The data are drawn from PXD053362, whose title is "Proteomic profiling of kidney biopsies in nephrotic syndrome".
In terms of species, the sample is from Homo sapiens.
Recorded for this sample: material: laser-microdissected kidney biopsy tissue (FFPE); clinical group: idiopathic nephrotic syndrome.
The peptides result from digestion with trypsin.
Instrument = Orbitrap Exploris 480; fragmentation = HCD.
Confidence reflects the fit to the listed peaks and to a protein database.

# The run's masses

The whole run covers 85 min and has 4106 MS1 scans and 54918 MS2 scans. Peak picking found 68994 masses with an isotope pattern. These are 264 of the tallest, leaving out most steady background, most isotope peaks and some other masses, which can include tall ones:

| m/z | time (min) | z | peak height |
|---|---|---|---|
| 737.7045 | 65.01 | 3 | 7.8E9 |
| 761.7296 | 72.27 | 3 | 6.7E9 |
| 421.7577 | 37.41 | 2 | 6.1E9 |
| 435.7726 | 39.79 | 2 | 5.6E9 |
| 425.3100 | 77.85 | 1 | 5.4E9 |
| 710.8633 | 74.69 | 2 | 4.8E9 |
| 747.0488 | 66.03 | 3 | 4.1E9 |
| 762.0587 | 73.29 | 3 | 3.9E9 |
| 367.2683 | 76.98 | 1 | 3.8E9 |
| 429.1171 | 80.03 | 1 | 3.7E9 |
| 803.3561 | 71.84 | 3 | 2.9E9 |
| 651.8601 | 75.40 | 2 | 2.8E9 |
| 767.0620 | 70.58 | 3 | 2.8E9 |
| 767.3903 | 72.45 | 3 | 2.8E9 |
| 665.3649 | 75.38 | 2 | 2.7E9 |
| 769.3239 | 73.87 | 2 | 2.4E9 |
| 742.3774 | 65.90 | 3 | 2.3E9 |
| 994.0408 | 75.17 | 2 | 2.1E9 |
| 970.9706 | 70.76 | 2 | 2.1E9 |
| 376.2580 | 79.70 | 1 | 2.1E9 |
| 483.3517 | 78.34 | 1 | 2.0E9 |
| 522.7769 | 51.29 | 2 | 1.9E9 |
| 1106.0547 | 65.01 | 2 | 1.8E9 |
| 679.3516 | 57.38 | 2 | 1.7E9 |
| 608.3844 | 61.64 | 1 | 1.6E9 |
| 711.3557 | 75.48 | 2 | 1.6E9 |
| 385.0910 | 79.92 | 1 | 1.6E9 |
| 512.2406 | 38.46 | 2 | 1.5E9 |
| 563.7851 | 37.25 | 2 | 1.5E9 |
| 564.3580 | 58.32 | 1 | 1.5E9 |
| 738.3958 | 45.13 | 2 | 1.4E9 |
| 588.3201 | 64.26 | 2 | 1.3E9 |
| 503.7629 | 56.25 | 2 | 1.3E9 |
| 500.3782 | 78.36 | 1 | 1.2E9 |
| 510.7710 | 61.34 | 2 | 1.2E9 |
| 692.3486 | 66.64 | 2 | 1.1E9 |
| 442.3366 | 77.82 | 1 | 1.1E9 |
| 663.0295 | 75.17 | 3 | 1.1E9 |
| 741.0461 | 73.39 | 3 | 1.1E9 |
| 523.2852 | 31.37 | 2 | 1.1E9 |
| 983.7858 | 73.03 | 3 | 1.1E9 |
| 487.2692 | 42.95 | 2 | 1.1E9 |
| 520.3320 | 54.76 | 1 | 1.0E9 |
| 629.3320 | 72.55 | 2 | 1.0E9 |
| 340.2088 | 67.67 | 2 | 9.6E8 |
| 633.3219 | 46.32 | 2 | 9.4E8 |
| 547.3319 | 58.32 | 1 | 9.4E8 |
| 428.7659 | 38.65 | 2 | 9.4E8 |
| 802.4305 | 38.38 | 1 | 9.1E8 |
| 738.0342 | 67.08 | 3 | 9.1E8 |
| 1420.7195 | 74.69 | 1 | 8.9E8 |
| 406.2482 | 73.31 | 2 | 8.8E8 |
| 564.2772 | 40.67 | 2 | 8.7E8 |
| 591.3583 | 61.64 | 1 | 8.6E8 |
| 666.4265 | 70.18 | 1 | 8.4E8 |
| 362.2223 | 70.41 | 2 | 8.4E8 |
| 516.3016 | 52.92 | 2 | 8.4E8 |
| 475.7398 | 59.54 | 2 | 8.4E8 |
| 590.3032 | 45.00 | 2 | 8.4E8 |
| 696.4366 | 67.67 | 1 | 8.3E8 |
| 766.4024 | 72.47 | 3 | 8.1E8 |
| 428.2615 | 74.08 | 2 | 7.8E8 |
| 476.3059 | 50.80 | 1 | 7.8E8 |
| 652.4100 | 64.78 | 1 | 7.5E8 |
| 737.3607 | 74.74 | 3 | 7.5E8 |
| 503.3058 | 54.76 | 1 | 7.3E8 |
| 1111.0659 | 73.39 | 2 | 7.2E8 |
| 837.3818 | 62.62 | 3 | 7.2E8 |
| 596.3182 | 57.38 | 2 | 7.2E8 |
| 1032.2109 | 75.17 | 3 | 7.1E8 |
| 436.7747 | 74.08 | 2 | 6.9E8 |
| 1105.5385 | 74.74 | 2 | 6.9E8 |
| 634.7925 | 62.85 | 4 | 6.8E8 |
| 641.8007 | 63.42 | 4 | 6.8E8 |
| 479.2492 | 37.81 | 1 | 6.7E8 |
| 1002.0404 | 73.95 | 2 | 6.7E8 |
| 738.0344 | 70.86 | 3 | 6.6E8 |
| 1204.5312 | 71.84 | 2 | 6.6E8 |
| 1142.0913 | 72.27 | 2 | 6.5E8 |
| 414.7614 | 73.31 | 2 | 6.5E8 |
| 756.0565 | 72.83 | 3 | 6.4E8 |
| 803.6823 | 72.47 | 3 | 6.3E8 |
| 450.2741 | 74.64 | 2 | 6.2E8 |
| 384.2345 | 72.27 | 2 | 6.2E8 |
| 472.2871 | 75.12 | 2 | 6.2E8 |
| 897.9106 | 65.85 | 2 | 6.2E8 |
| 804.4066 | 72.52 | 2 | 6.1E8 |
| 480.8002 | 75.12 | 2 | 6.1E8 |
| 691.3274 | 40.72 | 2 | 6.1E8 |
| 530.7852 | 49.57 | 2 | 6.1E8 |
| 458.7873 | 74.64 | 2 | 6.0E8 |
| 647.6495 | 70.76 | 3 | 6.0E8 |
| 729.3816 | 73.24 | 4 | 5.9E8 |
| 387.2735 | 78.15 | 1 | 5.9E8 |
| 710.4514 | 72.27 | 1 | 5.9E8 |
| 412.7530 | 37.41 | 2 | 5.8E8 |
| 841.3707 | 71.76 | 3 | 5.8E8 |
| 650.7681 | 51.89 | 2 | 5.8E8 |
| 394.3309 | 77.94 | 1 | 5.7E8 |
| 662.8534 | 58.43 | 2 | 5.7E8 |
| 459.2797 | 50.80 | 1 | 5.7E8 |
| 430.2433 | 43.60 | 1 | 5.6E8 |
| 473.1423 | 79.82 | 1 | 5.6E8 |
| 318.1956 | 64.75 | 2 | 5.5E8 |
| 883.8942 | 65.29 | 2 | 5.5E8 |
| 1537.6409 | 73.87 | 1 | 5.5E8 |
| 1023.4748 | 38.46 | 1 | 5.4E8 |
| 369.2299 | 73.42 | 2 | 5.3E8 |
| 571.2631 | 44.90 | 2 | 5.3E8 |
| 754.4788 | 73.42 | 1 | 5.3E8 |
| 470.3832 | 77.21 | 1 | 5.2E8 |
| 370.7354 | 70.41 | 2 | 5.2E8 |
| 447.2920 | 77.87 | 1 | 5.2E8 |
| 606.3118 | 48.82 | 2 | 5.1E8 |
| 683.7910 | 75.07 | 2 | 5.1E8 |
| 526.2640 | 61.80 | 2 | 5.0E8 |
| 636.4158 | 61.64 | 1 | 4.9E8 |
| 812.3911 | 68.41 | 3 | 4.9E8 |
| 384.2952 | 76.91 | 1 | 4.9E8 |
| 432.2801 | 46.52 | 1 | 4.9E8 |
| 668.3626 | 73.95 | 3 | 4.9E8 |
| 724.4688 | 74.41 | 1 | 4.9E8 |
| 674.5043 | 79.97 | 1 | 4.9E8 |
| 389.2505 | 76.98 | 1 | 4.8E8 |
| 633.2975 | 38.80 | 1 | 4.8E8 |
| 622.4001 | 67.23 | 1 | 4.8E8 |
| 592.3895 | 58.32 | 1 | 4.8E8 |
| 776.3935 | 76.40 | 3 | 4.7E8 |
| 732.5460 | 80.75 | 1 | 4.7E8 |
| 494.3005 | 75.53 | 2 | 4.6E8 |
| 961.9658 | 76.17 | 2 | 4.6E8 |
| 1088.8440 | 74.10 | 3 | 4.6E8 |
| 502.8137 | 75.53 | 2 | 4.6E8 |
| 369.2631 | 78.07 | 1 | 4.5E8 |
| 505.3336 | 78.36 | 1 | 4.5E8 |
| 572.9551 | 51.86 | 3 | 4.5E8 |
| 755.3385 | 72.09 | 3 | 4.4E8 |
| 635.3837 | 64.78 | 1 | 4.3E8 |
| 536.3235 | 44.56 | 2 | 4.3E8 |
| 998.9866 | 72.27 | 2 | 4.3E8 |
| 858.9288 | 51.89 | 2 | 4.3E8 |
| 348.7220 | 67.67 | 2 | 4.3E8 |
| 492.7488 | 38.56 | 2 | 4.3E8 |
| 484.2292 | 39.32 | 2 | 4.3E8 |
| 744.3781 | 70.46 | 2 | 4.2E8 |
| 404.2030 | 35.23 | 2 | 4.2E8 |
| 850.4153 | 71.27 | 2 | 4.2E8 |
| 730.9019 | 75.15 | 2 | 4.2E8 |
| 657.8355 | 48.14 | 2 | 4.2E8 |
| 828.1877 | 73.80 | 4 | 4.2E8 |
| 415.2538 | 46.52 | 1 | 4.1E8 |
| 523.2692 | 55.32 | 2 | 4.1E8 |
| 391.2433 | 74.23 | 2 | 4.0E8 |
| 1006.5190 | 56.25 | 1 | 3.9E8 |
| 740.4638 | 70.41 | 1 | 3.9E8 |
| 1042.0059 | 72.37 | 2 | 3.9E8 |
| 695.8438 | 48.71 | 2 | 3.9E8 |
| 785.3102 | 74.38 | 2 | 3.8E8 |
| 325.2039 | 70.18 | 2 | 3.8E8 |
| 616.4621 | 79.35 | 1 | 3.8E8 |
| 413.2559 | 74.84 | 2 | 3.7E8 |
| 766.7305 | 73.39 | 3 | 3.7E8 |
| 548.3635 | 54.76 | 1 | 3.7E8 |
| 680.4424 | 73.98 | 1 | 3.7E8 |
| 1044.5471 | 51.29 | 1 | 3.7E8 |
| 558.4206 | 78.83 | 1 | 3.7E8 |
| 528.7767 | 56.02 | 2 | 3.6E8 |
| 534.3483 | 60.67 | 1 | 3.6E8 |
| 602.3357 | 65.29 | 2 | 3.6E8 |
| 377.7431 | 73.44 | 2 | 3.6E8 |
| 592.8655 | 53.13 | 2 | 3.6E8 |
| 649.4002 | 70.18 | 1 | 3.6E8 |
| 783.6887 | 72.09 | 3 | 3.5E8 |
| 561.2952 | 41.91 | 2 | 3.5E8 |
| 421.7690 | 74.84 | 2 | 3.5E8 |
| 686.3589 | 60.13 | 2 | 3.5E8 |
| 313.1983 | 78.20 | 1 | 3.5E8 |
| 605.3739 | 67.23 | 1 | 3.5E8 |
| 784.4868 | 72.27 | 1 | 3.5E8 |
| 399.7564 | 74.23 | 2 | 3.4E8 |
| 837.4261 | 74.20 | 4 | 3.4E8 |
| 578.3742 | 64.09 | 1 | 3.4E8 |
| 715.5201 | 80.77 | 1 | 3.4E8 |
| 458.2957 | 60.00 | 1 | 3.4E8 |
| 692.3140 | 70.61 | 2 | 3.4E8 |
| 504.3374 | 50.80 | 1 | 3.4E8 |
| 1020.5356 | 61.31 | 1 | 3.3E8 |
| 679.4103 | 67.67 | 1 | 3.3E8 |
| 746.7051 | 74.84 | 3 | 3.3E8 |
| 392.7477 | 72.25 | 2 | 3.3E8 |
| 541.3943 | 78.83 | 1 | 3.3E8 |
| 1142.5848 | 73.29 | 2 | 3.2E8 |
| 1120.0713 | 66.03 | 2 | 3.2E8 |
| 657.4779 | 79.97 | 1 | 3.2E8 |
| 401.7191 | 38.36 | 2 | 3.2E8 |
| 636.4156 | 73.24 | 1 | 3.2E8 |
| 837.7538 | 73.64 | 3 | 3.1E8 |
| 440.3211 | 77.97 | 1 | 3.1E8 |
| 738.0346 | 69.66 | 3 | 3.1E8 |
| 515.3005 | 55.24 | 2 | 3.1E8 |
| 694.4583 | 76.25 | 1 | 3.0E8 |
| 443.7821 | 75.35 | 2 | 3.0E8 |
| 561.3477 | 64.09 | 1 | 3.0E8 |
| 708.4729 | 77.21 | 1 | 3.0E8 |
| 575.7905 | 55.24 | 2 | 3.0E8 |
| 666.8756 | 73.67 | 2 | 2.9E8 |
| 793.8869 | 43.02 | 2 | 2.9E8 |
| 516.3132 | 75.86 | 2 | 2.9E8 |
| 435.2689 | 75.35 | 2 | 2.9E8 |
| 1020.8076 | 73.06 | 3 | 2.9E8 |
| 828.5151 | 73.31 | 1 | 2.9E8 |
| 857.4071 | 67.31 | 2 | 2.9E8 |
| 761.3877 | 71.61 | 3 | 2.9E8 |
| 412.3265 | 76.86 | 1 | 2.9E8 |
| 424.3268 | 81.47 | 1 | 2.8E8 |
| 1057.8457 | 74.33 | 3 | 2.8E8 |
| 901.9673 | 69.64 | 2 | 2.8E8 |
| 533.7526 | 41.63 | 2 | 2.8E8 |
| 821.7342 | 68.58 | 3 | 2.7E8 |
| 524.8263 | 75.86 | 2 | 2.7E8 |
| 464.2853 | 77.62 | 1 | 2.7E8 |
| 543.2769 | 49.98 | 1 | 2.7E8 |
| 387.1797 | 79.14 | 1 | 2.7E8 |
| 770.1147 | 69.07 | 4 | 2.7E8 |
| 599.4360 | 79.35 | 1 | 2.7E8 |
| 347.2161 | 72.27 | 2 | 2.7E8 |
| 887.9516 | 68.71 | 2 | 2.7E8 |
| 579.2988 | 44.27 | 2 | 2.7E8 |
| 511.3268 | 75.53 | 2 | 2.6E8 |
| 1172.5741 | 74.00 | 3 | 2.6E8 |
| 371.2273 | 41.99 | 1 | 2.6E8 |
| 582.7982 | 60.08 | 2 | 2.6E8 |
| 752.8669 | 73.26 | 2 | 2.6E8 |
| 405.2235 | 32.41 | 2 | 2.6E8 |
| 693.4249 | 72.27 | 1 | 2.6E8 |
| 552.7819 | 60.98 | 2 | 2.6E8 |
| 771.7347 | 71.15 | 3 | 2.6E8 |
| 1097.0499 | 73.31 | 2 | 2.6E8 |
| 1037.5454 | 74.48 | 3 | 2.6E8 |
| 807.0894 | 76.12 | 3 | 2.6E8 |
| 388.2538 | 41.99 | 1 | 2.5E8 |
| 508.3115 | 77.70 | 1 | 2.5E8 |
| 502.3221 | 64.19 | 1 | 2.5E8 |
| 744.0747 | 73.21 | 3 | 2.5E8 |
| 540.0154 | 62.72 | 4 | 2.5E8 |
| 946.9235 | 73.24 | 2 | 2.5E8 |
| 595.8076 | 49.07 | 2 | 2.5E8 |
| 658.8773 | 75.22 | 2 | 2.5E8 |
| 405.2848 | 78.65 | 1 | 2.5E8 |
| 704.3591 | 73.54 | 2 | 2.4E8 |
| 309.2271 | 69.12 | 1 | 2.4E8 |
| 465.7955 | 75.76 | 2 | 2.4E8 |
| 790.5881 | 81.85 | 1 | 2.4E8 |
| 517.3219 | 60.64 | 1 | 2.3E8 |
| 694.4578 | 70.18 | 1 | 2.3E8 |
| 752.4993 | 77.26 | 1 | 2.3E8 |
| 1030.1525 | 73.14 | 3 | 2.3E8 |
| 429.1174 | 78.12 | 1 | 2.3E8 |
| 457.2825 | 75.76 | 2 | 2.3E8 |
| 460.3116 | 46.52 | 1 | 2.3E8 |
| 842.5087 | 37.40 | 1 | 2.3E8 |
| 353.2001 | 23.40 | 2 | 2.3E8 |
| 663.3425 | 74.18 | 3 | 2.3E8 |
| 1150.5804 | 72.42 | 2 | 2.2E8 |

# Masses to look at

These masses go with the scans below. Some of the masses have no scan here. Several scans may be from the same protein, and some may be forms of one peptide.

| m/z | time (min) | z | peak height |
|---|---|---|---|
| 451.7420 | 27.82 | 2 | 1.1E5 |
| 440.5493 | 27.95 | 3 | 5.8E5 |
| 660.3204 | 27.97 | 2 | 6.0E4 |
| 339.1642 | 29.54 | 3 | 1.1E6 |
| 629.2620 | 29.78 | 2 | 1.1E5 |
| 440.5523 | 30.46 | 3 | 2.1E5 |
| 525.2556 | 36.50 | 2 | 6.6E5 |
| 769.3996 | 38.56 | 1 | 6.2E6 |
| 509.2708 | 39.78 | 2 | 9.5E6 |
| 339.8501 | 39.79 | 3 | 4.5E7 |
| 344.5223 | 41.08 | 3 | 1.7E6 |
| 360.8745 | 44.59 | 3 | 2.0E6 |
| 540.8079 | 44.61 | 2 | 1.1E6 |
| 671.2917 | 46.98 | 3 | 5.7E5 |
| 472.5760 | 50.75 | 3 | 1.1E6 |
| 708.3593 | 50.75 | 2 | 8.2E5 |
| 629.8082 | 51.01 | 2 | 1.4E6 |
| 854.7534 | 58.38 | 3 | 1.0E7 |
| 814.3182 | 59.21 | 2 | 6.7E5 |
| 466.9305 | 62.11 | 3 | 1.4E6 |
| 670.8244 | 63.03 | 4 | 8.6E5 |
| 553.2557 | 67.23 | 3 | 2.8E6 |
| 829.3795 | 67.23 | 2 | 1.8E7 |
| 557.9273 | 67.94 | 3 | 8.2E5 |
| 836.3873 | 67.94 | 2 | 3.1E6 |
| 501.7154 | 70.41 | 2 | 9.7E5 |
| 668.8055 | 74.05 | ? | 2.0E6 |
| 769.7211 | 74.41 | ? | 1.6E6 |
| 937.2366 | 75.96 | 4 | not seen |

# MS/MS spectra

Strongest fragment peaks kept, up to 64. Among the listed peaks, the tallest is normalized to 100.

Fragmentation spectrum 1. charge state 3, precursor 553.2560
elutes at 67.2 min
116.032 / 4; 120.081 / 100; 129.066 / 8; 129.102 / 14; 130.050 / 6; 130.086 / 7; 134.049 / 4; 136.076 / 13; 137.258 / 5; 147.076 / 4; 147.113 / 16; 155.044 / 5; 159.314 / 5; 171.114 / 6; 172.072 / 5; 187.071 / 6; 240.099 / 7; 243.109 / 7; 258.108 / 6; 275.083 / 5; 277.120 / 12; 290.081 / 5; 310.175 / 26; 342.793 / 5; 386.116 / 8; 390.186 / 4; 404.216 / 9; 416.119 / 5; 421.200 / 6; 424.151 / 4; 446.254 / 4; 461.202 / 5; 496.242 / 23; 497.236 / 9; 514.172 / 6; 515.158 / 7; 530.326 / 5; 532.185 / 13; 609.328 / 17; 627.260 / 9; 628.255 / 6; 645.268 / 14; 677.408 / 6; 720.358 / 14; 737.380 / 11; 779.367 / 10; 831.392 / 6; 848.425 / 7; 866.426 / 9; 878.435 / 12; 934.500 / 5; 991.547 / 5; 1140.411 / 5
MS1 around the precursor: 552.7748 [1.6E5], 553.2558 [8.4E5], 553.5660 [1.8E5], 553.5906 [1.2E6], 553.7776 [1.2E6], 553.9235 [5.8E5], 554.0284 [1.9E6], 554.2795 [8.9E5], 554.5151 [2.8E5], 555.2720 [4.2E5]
Assigned peaks:
120.081 Imm-F
129.102 y1-H2O
130.086 y1-NH3
136.076 Imm-Y
147.076 y2-NH3++
147.113 y1
171.114 internal LG
187.071 internal GE
240.099 internal EQ-H2O
243.109 b2
258.108 internal EQ
275.083 internal NC[Carbamidomethyl]
277.120 internal FE
290.081 internal C[Carbamidomethyl]E
310.175 y2
386.116 b3-NH3
496.242 y4
514.172 b4-H2O
515.158 b4-NH3
532.185 b4
609.328 y5
627.260 b5-H2O
645.268 b5
720.358 y6-NH3
737.380 y6
848.425 y7-H2O
866.426 y7
What it could be:
- QNC[Carbamidomethyl]ELFEQLGEYK: firm
Protein: Albumin (ALB, P02768)

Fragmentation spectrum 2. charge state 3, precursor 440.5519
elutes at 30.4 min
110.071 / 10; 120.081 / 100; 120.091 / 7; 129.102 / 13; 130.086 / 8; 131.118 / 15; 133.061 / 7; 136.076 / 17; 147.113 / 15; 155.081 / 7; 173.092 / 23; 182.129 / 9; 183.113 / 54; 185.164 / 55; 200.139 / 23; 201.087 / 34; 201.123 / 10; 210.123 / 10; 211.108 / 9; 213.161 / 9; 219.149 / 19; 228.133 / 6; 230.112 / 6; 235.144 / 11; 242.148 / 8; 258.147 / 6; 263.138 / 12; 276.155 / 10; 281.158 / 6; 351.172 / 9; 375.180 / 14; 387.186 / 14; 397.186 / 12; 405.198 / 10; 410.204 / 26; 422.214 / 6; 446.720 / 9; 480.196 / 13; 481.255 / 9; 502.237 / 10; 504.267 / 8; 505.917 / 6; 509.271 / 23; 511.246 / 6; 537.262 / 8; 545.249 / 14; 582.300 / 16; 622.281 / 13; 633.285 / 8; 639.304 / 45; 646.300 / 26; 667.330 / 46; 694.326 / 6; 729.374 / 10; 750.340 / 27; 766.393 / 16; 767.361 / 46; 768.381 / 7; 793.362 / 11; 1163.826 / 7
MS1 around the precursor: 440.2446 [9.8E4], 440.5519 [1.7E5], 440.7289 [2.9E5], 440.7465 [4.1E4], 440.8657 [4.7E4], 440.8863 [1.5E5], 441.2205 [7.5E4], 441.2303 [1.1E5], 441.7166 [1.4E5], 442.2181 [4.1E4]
Assigned peaks:
110.071 Imm-H
120.081 Imm-F
129.102 y1-H2O
130.086 y1-NH3
147.113 y1
200.139 a2
210.123 b2-H2O
211.108 b2-NH3
228.133 b2
281.158 b3-H2O
351.172 y3
397.186 y7++
410.204 b4-H2O
446.720 y8++
502.237 y9-H2O++
509.271 b5-H2O
511.246 y9++
545.249 y5
582.300 y6-CH4SO
646.300 y6
793.362 y7
What it could be:
- QVAEVFTGHM[Oxidation]GK: firm
Protein: ATP synthase F(1) complex subunit beta, mitochondrial (ATP5F1B, P06576)

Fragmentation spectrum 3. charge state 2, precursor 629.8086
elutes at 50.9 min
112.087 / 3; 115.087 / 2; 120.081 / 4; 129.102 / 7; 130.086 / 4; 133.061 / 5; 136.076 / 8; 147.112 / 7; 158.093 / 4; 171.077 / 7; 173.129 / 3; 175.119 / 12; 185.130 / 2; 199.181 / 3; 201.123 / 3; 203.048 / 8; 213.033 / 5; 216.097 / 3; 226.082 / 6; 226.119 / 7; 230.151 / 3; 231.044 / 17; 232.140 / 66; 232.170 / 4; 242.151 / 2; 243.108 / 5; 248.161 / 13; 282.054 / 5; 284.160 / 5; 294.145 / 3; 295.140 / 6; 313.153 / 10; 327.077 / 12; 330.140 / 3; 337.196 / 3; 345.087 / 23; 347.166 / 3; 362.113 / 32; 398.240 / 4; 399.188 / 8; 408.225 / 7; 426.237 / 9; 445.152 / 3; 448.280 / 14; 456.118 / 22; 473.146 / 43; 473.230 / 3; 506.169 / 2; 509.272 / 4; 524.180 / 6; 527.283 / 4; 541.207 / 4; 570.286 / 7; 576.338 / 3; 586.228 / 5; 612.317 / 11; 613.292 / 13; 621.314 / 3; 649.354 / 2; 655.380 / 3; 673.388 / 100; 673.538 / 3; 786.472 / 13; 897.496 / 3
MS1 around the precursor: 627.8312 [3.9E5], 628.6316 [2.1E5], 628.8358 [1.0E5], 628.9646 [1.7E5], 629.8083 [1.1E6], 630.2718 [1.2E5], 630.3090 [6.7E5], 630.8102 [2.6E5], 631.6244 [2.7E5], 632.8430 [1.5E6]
Assigned peaks: no assignments
What it could be: unknown

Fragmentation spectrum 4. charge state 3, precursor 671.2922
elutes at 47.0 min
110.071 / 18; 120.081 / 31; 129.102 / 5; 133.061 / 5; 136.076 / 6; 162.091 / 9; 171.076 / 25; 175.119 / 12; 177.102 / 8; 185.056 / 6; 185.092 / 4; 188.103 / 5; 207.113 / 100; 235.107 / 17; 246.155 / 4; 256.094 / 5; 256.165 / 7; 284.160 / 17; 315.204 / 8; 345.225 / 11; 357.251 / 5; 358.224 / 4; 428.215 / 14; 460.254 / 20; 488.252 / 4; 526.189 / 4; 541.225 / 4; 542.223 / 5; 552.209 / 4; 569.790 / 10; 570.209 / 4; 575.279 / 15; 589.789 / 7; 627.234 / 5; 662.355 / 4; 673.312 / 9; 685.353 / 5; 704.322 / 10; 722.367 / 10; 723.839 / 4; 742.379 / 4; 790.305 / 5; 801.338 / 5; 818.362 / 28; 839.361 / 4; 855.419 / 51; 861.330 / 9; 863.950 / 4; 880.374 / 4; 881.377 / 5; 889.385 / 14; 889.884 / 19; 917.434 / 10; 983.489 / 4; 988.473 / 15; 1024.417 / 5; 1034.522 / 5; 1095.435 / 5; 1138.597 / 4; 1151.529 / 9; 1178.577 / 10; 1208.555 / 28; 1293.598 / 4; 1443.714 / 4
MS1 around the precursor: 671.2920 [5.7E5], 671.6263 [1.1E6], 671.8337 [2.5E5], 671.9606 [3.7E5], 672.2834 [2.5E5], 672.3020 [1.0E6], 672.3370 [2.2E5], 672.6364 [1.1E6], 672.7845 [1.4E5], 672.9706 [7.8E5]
Assigned peaks:
110.071 Imm-H
120.081 Imm-F
136.076 Imm-Y
175.119 y1
207.113 a2
235.107 b2
246.155 y2
345.225 y3
460.254 y4
575.279 y5
673.312 y12++
704.322 y6
723.839 y13++
801.338 y7-NH3
818.362 y7
861.330 b8
880.374 y16-H2O++
889.385 y16++
889.884 y16++ 13C
917.434 y8
988.473 y9
1024.417 b9
1095.435 b10
1151.529 y10
1208.555 y11
What it could be:
- SFTDDTHGYAVNEDDVAR: firm
Protein: Probable serine carboxypeptidase CPVL (CPVL, Q9H3G5)

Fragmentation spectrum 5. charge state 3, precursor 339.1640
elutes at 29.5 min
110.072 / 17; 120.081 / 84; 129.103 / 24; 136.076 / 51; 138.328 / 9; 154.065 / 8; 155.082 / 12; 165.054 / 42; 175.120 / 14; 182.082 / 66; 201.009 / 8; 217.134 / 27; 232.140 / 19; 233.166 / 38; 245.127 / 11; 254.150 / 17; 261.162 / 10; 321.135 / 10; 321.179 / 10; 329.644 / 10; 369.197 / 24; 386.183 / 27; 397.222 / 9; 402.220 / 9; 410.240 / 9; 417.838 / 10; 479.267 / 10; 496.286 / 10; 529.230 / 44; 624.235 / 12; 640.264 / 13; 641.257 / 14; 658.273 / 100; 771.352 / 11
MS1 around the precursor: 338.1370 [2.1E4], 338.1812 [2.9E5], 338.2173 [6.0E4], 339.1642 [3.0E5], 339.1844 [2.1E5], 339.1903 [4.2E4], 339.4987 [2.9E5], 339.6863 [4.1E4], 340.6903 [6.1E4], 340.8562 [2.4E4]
Assigned peaks:
110.072 Imm-H
120.081 Imm-F
175.120 y1
217.134 a2
232.140 y2
233.166 internal FI-CO
245.127 b2
261.162 internal FI
329.644 y5++
369.197 y3
386.183 y6++
529.230 y4
640.264 y5-H2O
641.257 y5-NH3
658.273 y5
771.352 y6
What it could be:
- PFIEC[Carbamidomethyl]HGR: tentative
- PFLEC[Carbamidomethyl]HGR: tentative
Protein: Collagen alpha-1(IV) chain (COL4A1, P02462) (or a close relative)

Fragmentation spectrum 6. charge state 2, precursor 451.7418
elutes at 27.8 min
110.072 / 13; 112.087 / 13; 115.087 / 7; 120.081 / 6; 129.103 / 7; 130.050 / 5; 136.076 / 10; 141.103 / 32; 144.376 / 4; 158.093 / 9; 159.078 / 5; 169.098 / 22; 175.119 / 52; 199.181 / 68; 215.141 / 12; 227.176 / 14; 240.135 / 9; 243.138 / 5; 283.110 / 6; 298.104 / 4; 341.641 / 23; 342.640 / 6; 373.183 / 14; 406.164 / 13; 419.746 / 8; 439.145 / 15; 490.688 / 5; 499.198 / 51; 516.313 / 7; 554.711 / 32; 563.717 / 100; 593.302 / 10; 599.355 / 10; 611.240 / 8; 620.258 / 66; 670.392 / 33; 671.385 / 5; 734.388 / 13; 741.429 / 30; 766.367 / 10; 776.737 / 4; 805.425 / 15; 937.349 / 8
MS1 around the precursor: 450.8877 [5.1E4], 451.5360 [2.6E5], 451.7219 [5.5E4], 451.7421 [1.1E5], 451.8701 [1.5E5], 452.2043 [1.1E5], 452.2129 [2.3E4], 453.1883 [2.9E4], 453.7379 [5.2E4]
Assigned peaks:
112.087 Imm-R-NH3
141.103 a2
158.093 y1-NH3
169.098 b2
175.119 y1
240.135 b3
419.746 p-CH4SO++
516.313 y4
599.355 y5-CH4SO
670.392 y6-CH4SO
734.388 y6
741.429 y7-CH4SO
805.425 y7
What it could be:
- PAAM[Oxidation]LVER: firm
Protein: Laminin subunit beta-2 (LAMB2, P55268) (or a close relative)

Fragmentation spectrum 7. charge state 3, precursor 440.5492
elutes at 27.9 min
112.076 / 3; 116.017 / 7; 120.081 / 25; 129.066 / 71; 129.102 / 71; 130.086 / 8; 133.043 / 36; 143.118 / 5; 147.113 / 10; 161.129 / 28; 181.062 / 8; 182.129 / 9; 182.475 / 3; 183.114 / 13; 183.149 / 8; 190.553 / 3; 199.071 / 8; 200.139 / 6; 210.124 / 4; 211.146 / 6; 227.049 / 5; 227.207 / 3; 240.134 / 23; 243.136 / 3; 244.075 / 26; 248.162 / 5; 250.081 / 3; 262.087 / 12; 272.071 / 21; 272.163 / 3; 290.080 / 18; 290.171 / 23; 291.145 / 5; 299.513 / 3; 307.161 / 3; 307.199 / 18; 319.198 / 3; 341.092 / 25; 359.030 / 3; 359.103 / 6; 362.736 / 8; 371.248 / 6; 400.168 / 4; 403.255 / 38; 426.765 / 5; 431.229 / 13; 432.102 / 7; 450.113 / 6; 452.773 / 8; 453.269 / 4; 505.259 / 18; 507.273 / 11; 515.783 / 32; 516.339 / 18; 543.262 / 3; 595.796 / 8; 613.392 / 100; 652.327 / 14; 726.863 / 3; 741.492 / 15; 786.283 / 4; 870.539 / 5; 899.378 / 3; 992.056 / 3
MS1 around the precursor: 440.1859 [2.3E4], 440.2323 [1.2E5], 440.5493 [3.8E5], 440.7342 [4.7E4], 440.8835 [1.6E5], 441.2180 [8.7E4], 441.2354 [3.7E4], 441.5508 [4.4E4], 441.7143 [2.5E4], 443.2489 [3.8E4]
Assigned peaks:
129.102 y1-H2O
130.086 y1-NH3
133.043 Imm-C(cam)
147.113 y1
183.149 internal PL-CO
211.146 internal PL
262.087 a2
272.071 b2-H2O
272.163 y2-H2O
290.080 b2
290.171 y2
307.199 y5++
362.736 y6-NH3++
371.248 y6++
403.255 y3
426.765 y7-H2O++
432.102 b3-H2O
450.113 b3
507.273 y8-NH3++
515.783 y8++
516.339 y4
595.796 y9++
613.392 y5
741.492 y6
786.283 b6-H2O
870.539 y7
899.378 b7-H2O
What it could be:
- EC[Carbamidomethyl]C[Carbamidomethyl]EKPLLE[Methyl]K: good
Protein: Albumin (ALB, P02768)

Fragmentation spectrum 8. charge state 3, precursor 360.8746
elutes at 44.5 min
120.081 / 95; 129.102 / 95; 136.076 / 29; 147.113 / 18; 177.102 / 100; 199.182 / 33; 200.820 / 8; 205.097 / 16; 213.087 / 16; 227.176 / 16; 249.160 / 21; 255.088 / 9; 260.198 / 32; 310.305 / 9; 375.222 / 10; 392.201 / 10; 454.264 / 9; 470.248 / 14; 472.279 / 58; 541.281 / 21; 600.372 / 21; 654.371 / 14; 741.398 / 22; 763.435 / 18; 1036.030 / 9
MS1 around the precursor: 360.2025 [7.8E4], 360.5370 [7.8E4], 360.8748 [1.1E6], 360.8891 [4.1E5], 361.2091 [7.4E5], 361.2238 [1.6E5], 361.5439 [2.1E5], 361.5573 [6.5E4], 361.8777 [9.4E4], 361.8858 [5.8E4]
Assigned peaks:
120.081 Imm-F
129.102 y1-H2O
136.076 Imm-Y
147.113 y1
177.102 a2
205.097 b2
213.087 internal PD
260.198 y2
375.222 y3
454.264 y4-H2O
472.279 y4
600.372 y5
763.435 y6
What it could be:
- GFIYKPDLK: firm
Protein: Fibrillin-1 (FBN1, P35555)

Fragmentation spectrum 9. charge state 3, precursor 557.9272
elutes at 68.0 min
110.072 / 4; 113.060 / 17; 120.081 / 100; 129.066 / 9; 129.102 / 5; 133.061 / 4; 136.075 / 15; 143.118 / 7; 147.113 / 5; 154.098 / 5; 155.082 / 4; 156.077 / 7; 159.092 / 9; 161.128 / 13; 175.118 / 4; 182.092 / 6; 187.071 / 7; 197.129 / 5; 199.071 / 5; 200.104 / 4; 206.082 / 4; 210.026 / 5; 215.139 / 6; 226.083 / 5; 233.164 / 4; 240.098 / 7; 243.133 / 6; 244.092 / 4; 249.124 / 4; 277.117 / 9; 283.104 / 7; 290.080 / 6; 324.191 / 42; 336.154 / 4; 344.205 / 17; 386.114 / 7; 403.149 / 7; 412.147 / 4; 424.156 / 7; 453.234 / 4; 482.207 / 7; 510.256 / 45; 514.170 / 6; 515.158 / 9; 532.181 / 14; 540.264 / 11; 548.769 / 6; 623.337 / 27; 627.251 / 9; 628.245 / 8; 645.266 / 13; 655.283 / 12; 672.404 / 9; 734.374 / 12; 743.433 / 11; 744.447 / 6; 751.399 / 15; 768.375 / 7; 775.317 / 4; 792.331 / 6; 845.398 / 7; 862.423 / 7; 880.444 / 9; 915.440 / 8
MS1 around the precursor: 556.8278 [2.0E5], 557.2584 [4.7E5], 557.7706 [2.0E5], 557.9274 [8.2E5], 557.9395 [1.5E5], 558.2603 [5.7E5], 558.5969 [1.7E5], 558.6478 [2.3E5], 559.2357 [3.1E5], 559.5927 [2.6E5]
Relative to scan 1, the neutral mass is about 14.01 Da heavier. Shared peaks include scan 1's b4 and b5. Shifted by that mass: scan 1's y1 to 161.128, y2 to 324.191, y4 to 510.256, y5 to 623.337, y6 to 751.399.
Assigned peaks:
120.081 Imm-F
136.075 Imm-Y
143.118 y1-H2O
161.128 y1
187.071 internal GE
215.139 internal EL-CO
226.083 b2-NH3
243.133 internal EL
249.124 internal FE-CO
277.117 internal FE
290.080 internal C[Carbamidomethyl]E
324.191 y2
386.114 b3-NH3
453.234 y3
510.256 y4
514.170 b4-H2O
515.158 b4-NH3
532.181 b4
623.337 y5
627.251 b5-H2O
628.245 b5-NH3
645.266 b5
734.374 y6-NH3
751.399 y6
792.331 b6
862.423 y7-H2O
880.444 y7
What it could be:
- QNC[Carbamidomethyl]ELFEQLGEYK[Methyl]: good
Protein: Albumin (ALB, P02768)

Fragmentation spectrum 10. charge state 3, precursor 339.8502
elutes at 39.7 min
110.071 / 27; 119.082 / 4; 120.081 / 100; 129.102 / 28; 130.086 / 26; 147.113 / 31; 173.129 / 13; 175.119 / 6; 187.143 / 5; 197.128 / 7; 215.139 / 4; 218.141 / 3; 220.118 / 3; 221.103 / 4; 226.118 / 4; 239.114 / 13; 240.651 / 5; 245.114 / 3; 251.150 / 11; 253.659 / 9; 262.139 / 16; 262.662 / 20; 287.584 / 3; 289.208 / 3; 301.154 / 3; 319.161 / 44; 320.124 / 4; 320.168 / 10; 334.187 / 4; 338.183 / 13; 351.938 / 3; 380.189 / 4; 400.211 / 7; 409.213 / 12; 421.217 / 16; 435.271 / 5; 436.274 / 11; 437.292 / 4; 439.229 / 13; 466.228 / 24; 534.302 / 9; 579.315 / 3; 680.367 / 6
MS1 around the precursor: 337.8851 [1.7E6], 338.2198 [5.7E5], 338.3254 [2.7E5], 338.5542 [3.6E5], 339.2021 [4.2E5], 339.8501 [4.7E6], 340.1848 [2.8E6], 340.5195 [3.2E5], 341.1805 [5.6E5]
Assigned peaks:
110.071 Imm-H
120.081 Imm-F
129.102 y1-H2O
130.086 y1-NH3
147.113 y1
173.129 a2
187.143 internal TL-CO
197.128 internal TL-H2O
215.139 internal TL
220.118 b4++
221.103 internal HT-H2O
239.114 internal HT
245.114 y2-NH3
251.150 internal LH
262.139 y2
301.154 y3-H2O
319.161 y3
320.124 internal FGD
320.168 b3-H2O
338.183 b3
400.211 y7-H2O++
409.213 y7++
421.217 b4-H2O
439.229 b4
466.228 y4
534.302 b5-H2O
579.315 y5
680.367 y6
What it could be:
- SLHTLFGDK: firm
Protein: Albumin (ALB, P02768)

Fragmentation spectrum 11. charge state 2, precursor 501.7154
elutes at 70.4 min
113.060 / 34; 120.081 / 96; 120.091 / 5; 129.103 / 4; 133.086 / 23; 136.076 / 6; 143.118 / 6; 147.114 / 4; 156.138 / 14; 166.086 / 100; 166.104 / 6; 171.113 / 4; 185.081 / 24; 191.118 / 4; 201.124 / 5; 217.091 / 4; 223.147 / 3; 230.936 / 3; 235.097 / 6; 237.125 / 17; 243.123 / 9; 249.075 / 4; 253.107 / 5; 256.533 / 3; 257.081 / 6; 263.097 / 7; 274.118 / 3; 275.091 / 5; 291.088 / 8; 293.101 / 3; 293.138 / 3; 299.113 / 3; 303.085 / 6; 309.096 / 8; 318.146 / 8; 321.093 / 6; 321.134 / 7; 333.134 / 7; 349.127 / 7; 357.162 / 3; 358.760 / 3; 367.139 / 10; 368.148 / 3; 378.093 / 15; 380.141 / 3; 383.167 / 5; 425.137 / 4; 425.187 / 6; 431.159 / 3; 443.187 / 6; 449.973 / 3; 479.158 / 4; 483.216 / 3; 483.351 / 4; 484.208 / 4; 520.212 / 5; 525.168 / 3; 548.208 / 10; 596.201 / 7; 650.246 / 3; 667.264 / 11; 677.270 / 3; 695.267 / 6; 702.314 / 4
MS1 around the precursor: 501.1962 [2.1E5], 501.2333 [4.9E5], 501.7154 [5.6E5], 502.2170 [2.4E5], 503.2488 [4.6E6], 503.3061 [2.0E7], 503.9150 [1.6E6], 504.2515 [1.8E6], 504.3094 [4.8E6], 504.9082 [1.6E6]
Assigned peaks:
120.081 Imm-F
143.118 a2
166.086 y1
171.113 b2
237.125 y2
318.146 b3
484.208 b5-CH4SO
520.212 a5
525.168 internal M[Oxidation]DDF
548.208 b5
667.264 y6-H2O
677.270 b6-H2O
695.267 b6
702.314 b7-CH4SO
What it could be:
- AVM[Oxidation]DDFAAF: firm
Protein: Albumin (ALB, P02768)

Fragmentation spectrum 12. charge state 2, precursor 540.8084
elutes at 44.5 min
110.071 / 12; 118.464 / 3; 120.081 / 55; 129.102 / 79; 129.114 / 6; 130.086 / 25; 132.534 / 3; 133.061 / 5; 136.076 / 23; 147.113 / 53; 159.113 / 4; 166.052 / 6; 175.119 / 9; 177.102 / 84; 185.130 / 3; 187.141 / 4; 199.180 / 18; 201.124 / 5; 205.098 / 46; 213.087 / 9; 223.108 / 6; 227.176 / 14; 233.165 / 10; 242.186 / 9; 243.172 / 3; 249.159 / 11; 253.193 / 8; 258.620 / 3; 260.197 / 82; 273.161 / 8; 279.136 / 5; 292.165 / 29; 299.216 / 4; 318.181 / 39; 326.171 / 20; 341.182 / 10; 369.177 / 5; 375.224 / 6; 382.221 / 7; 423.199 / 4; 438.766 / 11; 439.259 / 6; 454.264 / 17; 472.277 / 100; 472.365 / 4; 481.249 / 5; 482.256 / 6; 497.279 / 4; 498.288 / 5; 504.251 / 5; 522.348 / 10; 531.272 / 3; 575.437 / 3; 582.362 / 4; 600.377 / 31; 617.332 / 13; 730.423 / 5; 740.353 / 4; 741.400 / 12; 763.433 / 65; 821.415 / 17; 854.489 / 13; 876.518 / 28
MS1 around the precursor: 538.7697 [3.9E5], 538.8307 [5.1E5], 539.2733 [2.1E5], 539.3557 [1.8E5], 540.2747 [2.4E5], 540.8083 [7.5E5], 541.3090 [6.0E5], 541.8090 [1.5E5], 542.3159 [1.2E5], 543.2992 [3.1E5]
The same neutral mass as scan 8, in a different charge state and at about the same time. Shared peaks include that scan's b2, y1, y2, y3, y4, y5 and y6.
Assigned peaks:
120.081 Imm-F
129.102 y1-H2O
130.086 y1-NH3
136.076 Imm-Y
147.113 y1
177.102 a2
205.098 b2
213.087 internal PD
242.186 y2-H2O
243.172 y2-NH3
260.197 y2
292.165 internal YK
318.181 b3
326.171 internal PDL
341.182 internal KPD
375.224 y3
382.221 y6++
438.766 y7++
454.264 y4-H2O
472.277 y4
481.249 b4
582.362 y5-H2O
600.377 y5
763.433 y6
821.415 b7
876.518 y7
What it could be:
- GFIYKPDLK: firm
Protein: Fibrillin-1 (FBN1, P35555)

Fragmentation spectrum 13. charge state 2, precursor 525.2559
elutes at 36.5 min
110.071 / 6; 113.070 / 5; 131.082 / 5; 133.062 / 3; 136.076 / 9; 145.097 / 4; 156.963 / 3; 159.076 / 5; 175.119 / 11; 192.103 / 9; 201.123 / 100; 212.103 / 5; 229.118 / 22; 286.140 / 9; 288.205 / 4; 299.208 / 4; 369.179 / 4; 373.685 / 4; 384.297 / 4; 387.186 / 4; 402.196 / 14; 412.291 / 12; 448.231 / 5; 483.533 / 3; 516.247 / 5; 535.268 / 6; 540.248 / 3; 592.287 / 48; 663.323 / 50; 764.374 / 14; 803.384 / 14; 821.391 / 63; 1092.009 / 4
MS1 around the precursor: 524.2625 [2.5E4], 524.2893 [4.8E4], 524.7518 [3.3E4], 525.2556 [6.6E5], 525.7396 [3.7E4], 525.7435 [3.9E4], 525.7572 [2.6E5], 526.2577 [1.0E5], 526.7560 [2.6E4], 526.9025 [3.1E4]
Assigned peaks:
131.082 internal GT-CO
159.076 internal GT
175.119 y1
201.123 a2
229.118 b2
286.140 b3
288.205 y2
369.179 b4-H2O
373.685 y7-H2O++
387.186 b4
402.196 y8-H2O++
448.231 y3
516.247 p-H2O++
535.268 y4
592.287 y5
663.323 y6
764.374 y7
803.384 y8-H2O
821.391 y8
What it could be:
- DLGTAGSC[Carbamidomethyl]LR: firm
Protein: Collagen alpha-1(IV) chain (COL4A1, P02462) (or a close relative)

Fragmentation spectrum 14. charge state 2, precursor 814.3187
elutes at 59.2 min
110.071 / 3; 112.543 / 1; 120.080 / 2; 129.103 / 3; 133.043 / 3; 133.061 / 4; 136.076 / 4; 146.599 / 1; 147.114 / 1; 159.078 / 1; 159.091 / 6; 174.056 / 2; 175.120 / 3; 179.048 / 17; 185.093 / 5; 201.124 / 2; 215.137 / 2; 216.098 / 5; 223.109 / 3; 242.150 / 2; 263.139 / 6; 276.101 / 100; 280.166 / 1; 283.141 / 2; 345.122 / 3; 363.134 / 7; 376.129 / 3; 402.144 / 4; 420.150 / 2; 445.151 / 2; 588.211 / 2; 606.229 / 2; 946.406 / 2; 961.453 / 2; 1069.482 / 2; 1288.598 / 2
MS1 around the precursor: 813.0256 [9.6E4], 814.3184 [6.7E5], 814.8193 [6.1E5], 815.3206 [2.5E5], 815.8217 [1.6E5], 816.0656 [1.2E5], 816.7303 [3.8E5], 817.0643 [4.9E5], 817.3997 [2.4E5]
Assigned peaks:
133.043 Imm-C(cam)
159.091 Imm-W
179.048 y1
185.093 internal SP
201.124 internal SL
216.098 b2
242.150 internal LGA
276.101 y2
345.122 y3-H2O
363.134 y3
376.129 b3
402.144 y4-H2O
420.150 y4
606.229 y5
What it could be:
- SQC[Carbamidomethyl]C[Carbamidomethyl]SSLGAAWGSPC[Carbamidomethyl]: firm
Protein: Fibrillin-1 (FBN1, P35555)

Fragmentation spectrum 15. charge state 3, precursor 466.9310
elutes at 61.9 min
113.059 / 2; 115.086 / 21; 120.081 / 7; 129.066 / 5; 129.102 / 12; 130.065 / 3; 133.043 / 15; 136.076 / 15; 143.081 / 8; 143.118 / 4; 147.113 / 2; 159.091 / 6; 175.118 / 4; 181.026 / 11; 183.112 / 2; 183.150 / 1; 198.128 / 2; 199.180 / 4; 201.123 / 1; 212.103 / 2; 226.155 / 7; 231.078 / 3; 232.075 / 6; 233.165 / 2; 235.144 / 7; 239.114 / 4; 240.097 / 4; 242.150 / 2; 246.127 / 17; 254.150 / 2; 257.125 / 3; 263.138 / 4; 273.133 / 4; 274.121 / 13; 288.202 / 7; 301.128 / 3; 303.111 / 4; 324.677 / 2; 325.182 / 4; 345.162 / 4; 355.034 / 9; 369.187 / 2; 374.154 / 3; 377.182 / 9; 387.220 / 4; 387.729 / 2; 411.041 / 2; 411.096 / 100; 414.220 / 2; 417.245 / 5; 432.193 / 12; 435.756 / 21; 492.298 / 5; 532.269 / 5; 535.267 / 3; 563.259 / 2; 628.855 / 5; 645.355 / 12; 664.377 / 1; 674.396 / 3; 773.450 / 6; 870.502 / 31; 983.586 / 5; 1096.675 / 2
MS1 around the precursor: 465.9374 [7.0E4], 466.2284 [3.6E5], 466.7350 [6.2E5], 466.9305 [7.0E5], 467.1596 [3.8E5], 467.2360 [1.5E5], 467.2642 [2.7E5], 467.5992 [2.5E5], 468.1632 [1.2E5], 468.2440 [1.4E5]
Assigned peaks:
115.086 a2
133.043 Imm-C(cam)
143.081 b2
175.118 y1
288.202 y2
303.111 b3
417.245 y3
435.756 y7++
492.298 y8++
532.269 y4
628.855 y10++
645.355 y5
664.377 y11++
773.450 y6
870.502 y7
983.586 y8
1096.675 y9
What it could be:
- AAC[Carbamidomethyl]LLPKLDELR: firm
Protein: Albumin (ALB, P02768)

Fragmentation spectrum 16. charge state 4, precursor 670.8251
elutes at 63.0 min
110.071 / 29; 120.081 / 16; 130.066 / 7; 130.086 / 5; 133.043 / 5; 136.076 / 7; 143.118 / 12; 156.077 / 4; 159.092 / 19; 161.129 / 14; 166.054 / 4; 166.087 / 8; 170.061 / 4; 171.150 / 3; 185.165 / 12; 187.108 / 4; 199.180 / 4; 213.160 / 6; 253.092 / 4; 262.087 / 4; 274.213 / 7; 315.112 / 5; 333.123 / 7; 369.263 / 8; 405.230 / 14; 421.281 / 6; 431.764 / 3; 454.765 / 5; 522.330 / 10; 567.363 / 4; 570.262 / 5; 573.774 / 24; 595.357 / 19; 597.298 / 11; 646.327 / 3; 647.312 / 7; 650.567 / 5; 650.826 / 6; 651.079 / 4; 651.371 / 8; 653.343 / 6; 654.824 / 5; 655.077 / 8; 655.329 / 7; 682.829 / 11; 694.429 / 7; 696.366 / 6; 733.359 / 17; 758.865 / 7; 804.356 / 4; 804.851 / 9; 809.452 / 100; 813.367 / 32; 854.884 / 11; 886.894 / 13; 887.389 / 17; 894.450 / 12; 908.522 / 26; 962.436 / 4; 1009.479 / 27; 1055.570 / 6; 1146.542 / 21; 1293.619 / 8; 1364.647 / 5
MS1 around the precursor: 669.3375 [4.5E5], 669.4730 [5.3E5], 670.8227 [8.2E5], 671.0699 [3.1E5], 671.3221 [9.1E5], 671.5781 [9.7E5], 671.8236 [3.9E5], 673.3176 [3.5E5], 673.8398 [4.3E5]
Assigned peaks: no assignments
What it could be: unassigned

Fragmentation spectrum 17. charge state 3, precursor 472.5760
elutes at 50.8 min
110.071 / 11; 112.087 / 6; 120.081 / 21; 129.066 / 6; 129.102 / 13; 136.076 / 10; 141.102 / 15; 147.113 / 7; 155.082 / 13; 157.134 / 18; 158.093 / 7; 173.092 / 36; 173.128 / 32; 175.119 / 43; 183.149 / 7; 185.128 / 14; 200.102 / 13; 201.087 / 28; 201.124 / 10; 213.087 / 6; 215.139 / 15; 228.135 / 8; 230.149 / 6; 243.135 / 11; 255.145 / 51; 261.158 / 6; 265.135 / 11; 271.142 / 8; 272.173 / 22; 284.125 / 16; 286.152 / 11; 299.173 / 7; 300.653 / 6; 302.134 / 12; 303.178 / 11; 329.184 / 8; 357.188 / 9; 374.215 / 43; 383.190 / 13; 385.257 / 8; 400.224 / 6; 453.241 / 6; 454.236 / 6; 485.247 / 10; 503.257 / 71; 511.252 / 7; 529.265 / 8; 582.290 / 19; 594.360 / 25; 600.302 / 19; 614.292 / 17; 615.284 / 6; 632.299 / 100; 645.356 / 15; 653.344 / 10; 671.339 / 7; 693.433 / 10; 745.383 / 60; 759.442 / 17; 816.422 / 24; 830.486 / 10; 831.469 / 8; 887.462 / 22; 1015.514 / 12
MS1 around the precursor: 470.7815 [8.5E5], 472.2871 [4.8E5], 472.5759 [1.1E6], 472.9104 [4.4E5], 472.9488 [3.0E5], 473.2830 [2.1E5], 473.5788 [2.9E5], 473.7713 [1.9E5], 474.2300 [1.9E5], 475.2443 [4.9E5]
Assigned peaks:
112.087 Imm-R-NH3
157.134 internal AL-CO
158.093 y1-NH3
173.092 a2
173.128 internal TV-CO
175.119 y1
185.128 internal AL
200.102 internal QA
201.087 b2
201.124 internal TV
215.139 internal LE-CO
228.135 internal VQ
243.135 internal LE
271.142 internal QAA
284.125 b3-H2O
286.152 y2-NH3
299.173 internal VQA
302.134 b3
303.178 y2
329.184 internal TVQ
357.188 y3-NH3
374.215 y3
383.190 b4-H2O
485.247 y4-H2O
503.257 y4
511.252 b5-H2O
529.265 b5
582.290 b6-H2O
600.302 b6
614.292 y5-H2O
632.299 y5
671.339 b7
745.383 y6
816.422 y7
887.462 y8
1015.514 y9
What it could be:
- AETVQAALEEAQR: firm
Protein: Laminin subunit beta-2 (LAMB2, P55268)

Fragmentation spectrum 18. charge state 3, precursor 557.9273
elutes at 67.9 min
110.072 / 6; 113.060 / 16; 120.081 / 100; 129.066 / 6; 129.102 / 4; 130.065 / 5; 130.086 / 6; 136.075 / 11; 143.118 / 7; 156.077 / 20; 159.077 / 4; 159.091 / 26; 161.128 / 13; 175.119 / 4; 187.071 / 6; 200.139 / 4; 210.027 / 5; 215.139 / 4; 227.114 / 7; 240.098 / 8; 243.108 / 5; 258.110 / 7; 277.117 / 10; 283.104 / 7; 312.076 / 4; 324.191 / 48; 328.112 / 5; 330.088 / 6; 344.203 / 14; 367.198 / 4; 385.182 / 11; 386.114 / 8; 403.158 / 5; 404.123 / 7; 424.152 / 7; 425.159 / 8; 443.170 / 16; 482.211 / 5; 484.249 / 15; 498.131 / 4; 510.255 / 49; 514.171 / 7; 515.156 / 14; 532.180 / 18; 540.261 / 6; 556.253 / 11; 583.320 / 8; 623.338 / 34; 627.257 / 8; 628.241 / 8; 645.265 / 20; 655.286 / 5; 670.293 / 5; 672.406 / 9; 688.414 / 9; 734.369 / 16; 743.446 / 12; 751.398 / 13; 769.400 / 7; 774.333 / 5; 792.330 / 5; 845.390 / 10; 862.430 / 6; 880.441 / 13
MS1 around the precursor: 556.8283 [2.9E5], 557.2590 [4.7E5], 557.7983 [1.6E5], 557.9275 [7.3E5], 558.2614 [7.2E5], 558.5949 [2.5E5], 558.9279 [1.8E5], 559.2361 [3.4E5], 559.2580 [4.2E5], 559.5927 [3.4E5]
Assigned peaks: no assignments
What it could be: not identified

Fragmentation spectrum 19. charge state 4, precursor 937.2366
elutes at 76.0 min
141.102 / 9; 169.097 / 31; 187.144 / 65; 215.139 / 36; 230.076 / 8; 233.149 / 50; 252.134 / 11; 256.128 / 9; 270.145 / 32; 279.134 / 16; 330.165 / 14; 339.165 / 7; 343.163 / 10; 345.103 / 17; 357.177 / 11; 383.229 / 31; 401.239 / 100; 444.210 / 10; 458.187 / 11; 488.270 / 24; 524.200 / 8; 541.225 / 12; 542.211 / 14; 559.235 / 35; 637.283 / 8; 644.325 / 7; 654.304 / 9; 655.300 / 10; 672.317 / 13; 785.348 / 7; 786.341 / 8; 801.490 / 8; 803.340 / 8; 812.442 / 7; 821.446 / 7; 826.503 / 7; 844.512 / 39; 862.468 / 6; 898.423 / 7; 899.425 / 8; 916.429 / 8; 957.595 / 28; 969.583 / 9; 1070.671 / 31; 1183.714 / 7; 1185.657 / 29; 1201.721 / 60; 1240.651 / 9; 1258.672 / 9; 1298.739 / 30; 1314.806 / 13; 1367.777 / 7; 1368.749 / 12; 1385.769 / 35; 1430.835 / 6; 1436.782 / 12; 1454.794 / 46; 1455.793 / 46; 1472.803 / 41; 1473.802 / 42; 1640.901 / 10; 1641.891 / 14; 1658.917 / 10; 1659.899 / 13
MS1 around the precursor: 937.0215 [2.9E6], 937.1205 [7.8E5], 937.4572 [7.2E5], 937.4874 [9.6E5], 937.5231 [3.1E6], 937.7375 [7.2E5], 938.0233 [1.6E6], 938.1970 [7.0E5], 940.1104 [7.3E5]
Assigned peaks: no assignments
What it could be: none found

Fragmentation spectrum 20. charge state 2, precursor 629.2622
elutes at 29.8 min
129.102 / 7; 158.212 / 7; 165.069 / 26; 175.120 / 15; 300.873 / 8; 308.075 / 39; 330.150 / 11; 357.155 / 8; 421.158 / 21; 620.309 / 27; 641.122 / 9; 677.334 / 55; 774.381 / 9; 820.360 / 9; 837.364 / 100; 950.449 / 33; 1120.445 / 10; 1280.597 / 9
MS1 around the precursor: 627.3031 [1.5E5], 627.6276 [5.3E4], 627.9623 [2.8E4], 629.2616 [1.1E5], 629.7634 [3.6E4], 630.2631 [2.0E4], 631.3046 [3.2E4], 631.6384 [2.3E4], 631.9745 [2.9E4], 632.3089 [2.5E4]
Assigned peaks:
175.120 y1
308.075 b2
357.155 b3-CH4SO
421.158 b3
620.309 y5
677.334 y6
837.364 y7
950.449 y8
What it could be:
- M[Oxidation]C[Carbamidomethyl]IC[Carbamidomethyl]GPGYQR: firm
Protein: Fibrillin-1 (FBN1, P35555)

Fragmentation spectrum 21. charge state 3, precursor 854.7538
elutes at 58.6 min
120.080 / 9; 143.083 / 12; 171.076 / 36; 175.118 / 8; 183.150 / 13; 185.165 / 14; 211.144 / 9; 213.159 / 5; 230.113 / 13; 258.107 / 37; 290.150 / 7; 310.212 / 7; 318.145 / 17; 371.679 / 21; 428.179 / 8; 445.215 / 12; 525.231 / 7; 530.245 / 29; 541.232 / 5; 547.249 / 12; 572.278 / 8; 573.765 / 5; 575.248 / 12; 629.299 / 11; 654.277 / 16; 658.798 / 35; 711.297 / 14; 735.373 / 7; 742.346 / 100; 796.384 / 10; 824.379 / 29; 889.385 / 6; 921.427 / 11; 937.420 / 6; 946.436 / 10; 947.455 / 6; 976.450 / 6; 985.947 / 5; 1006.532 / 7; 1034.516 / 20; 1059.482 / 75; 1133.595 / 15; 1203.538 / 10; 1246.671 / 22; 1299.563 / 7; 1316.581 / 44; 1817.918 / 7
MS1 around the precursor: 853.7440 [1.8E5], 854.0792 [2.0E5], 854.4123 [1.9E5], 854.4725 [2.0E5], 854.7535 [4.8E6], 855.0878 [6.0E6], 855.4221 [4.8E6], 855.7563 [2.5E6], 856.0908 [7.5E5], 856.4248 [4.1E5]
Assigned peaks:
120.080 Imm-F
143.083 internal P[Oxidation]G-CO
171.076 internal P[Oxidation]G
175.118 y1
183.150 internal PL-CO
185.165 a2
211.144 internal PL
213.159 b2
258.107 internal GAE
290.150 y2
310.212 b3
318.145 internal P[Oxidation]GF
371.679 y7++
428.179 internal P[Oxidation]GAEG
445.215 y8++
525.231 internal P[Oxidation]GP[Oxidation]P[Oxidation]GA
530.245 y10++
572.278 y5
573.765 y11++
575.248 internal P[Oxidation]GSP[Oxidation]GF
629.299 y6
658.798 y13++
742.346 y7
946.436 y9
976.450 y20-H2O++
1059.482 y10
1133.595 b12
1203.538 y12
1246.671 b13
1299.563 y13-NH3
1316.581 y13
What it could be:
- IVPLP[Oxidation]GP[Oxidation]P[Oxidation]GAEGLP[Oxidation]GSP[Oxidation]GFP[Oxidation]GPQGDR: tentative
- IVP[Oxidation]LP[Oxidation]GPP[Oxidation]GAEGLP[Oxidation]GSP[Oxidation]GFP[Oxidation]GPQGDR: speculative
Protein: Collagen alpha-1(IV) chain (COL4A1, P02462), if the peptide is right

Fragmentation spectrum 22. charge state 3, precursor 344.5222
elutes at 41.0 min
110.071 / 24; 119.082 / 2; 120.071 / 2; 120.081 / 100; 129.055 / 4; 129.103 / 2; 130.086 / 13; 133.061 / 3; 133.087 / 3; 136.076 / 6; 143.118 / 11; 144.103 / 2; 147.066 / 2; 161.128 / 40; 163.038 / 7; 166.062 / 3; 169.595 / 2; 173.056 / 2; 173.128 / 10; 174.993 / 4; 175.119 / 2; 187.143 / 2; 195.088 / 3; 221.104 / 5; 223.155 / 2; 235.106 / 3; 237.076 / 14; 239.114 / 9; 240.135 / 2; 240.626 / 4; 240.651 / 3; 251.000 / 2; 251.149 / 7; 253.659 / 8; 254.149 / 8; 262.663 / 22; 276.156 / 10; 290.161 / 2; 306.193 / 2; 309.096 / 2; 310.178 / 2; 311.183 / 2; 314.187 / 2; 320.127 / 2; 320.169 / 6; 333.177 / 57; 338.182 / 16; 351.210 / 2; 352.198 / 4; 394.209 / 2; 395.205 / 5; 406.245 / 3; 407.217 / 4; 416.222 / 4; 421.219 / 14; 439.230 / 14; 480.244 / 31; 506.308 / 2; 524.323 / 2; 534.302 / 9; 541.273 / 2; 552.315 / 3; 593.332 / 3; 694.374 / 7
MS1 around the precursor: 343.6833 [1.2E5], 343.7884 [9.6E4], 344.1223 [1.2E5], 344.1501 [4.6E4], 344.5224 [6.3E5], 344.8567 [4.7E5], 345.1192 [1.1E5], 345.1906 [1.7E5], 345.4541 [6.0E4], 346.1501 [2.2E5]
Assigned peaks: no assignments
What it could be: no reliable match

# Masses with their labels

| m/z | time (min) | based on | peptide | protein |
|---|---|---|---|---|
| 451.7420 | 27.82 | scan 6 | PAAM[Oxidation]LVER | LAMB2 (or a close relative) |
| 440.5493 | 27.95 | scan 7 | EC[Carbamidomethyl]C[Carbamidomethyl]EKPLLE[Methyl]K | ALB |
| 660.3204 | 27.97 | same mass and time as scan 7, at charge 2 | EC[Carbamidomethyl]C[Carbamidomethyl]EKPLLE[Methyl]K | ALB |
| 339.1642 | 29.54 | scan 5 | PFIEC[Carbamidomethyl]HGR (I or L uncertain) | COL4A1 (or a close relative) |
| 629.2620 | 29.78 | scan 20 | M[Oxidation]C[Carbamidomethyl]IC[Carbamidomethyl]GPGYQR | FBN1 |
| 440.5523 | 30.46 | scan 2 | QVAEVFTGHM[Oxidation]GK | ATP5F1B |
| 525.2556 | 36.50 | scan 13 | DLGTAGSC[Carbamidomethyl]LR | COL4A1 (or a close relative) |
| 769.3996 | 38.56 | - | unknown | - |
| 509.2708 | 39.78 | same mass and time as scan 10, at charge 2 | SLHTLFGDK | ALB |
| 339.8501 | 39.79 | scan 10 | SLHTLFGDK | ALB |
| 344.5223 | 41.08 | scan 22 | unknown | - |
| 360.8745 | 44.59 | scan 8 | GFIYKPDLK | FBN1 |
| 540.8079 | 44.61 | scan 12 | GFIYKPDLK | FBN1 |
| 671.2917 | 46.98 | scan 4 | SFTDDTHGYAVNEDDVAR | CPVL |
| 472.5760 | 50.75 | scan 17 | AETVQAALEEAQR | LAMB2 |
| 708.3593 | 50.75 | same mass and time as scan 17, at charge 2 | AETVQAALEEAQR | LAMB2 |
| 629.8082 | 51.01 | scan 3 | unknown | - |
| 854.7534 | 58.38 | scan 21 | IVPLP[Oxidation]GP[Oxidation]P[Oxidation]GAEGLP[Oxidation]GSP[Oxidation]GFP[Oxidation]GPQGDR (uncertain) | COL4A1, if the peptide is right |
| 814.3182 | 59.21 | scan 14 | SQC[Carbamidomethyl]C[Carbamidomethyl]SSLGAAWGSPC[Carbamidomethyl] | FBN1 |
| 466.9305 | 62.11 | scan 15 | AAC[Carbamidomethyl]LLPKLDELR | ALB |
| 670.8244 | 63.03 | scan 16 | unknown | - |
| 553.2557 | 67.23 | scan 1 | QNC[Carbamidomethyl]ELFEQLGEYK | ALB |
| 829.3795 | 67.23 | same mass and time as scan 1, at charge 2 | QNC[Carbamidomethyl]ELFEQLGEYK | ALB |
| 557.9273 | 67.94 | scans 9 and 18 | QNC[Carbamidomethyl]ELFEQLGEYK[Methyl] | ALB |
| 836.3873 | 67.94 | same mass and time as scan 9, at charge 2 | QNC[Carbamidomethyl]ELFEQLGEYK[Methyl] | ALB |
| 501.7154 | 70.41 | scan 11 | AVM[Oxidation]DDFAAF | ALB |
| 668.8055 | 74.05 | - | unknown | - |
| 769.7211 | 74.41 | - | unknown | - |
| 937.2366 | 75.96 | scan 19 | unknown | - |

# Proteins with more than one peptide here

- Scans 1, 7, 9, 10, 11 and 15: 5 peptides of Albumin (ALB, P02768). These scans cover residues 89-97, 199-210, 301-310, 414-426 and 570-578 of its 609 residues.
- Scans 5 and 13: 2 peptides of Collagen alpha-1(IV) chain (COL4A1, P02462). These scans cover residues 1486-1495 and 1612-1619 of its 1669 residues. Each could also come from a close relative. Scan 21 may belong here too.
- Scans 6 and 17: 2 peptides of Laminin subunit beta-2 (LAMB2, P55268). These scans cover residues 157-164 and 1604-1616 of its 1798 residues. 1 of the peptides could also come from a close relative.
- Scans 8, 12, 14 and 20: 3 peptides of Fibrillin-1 (FBN1, P35555). These scans cover residues 795-803, 873-887 and 2273-2282 of its 2871 residues.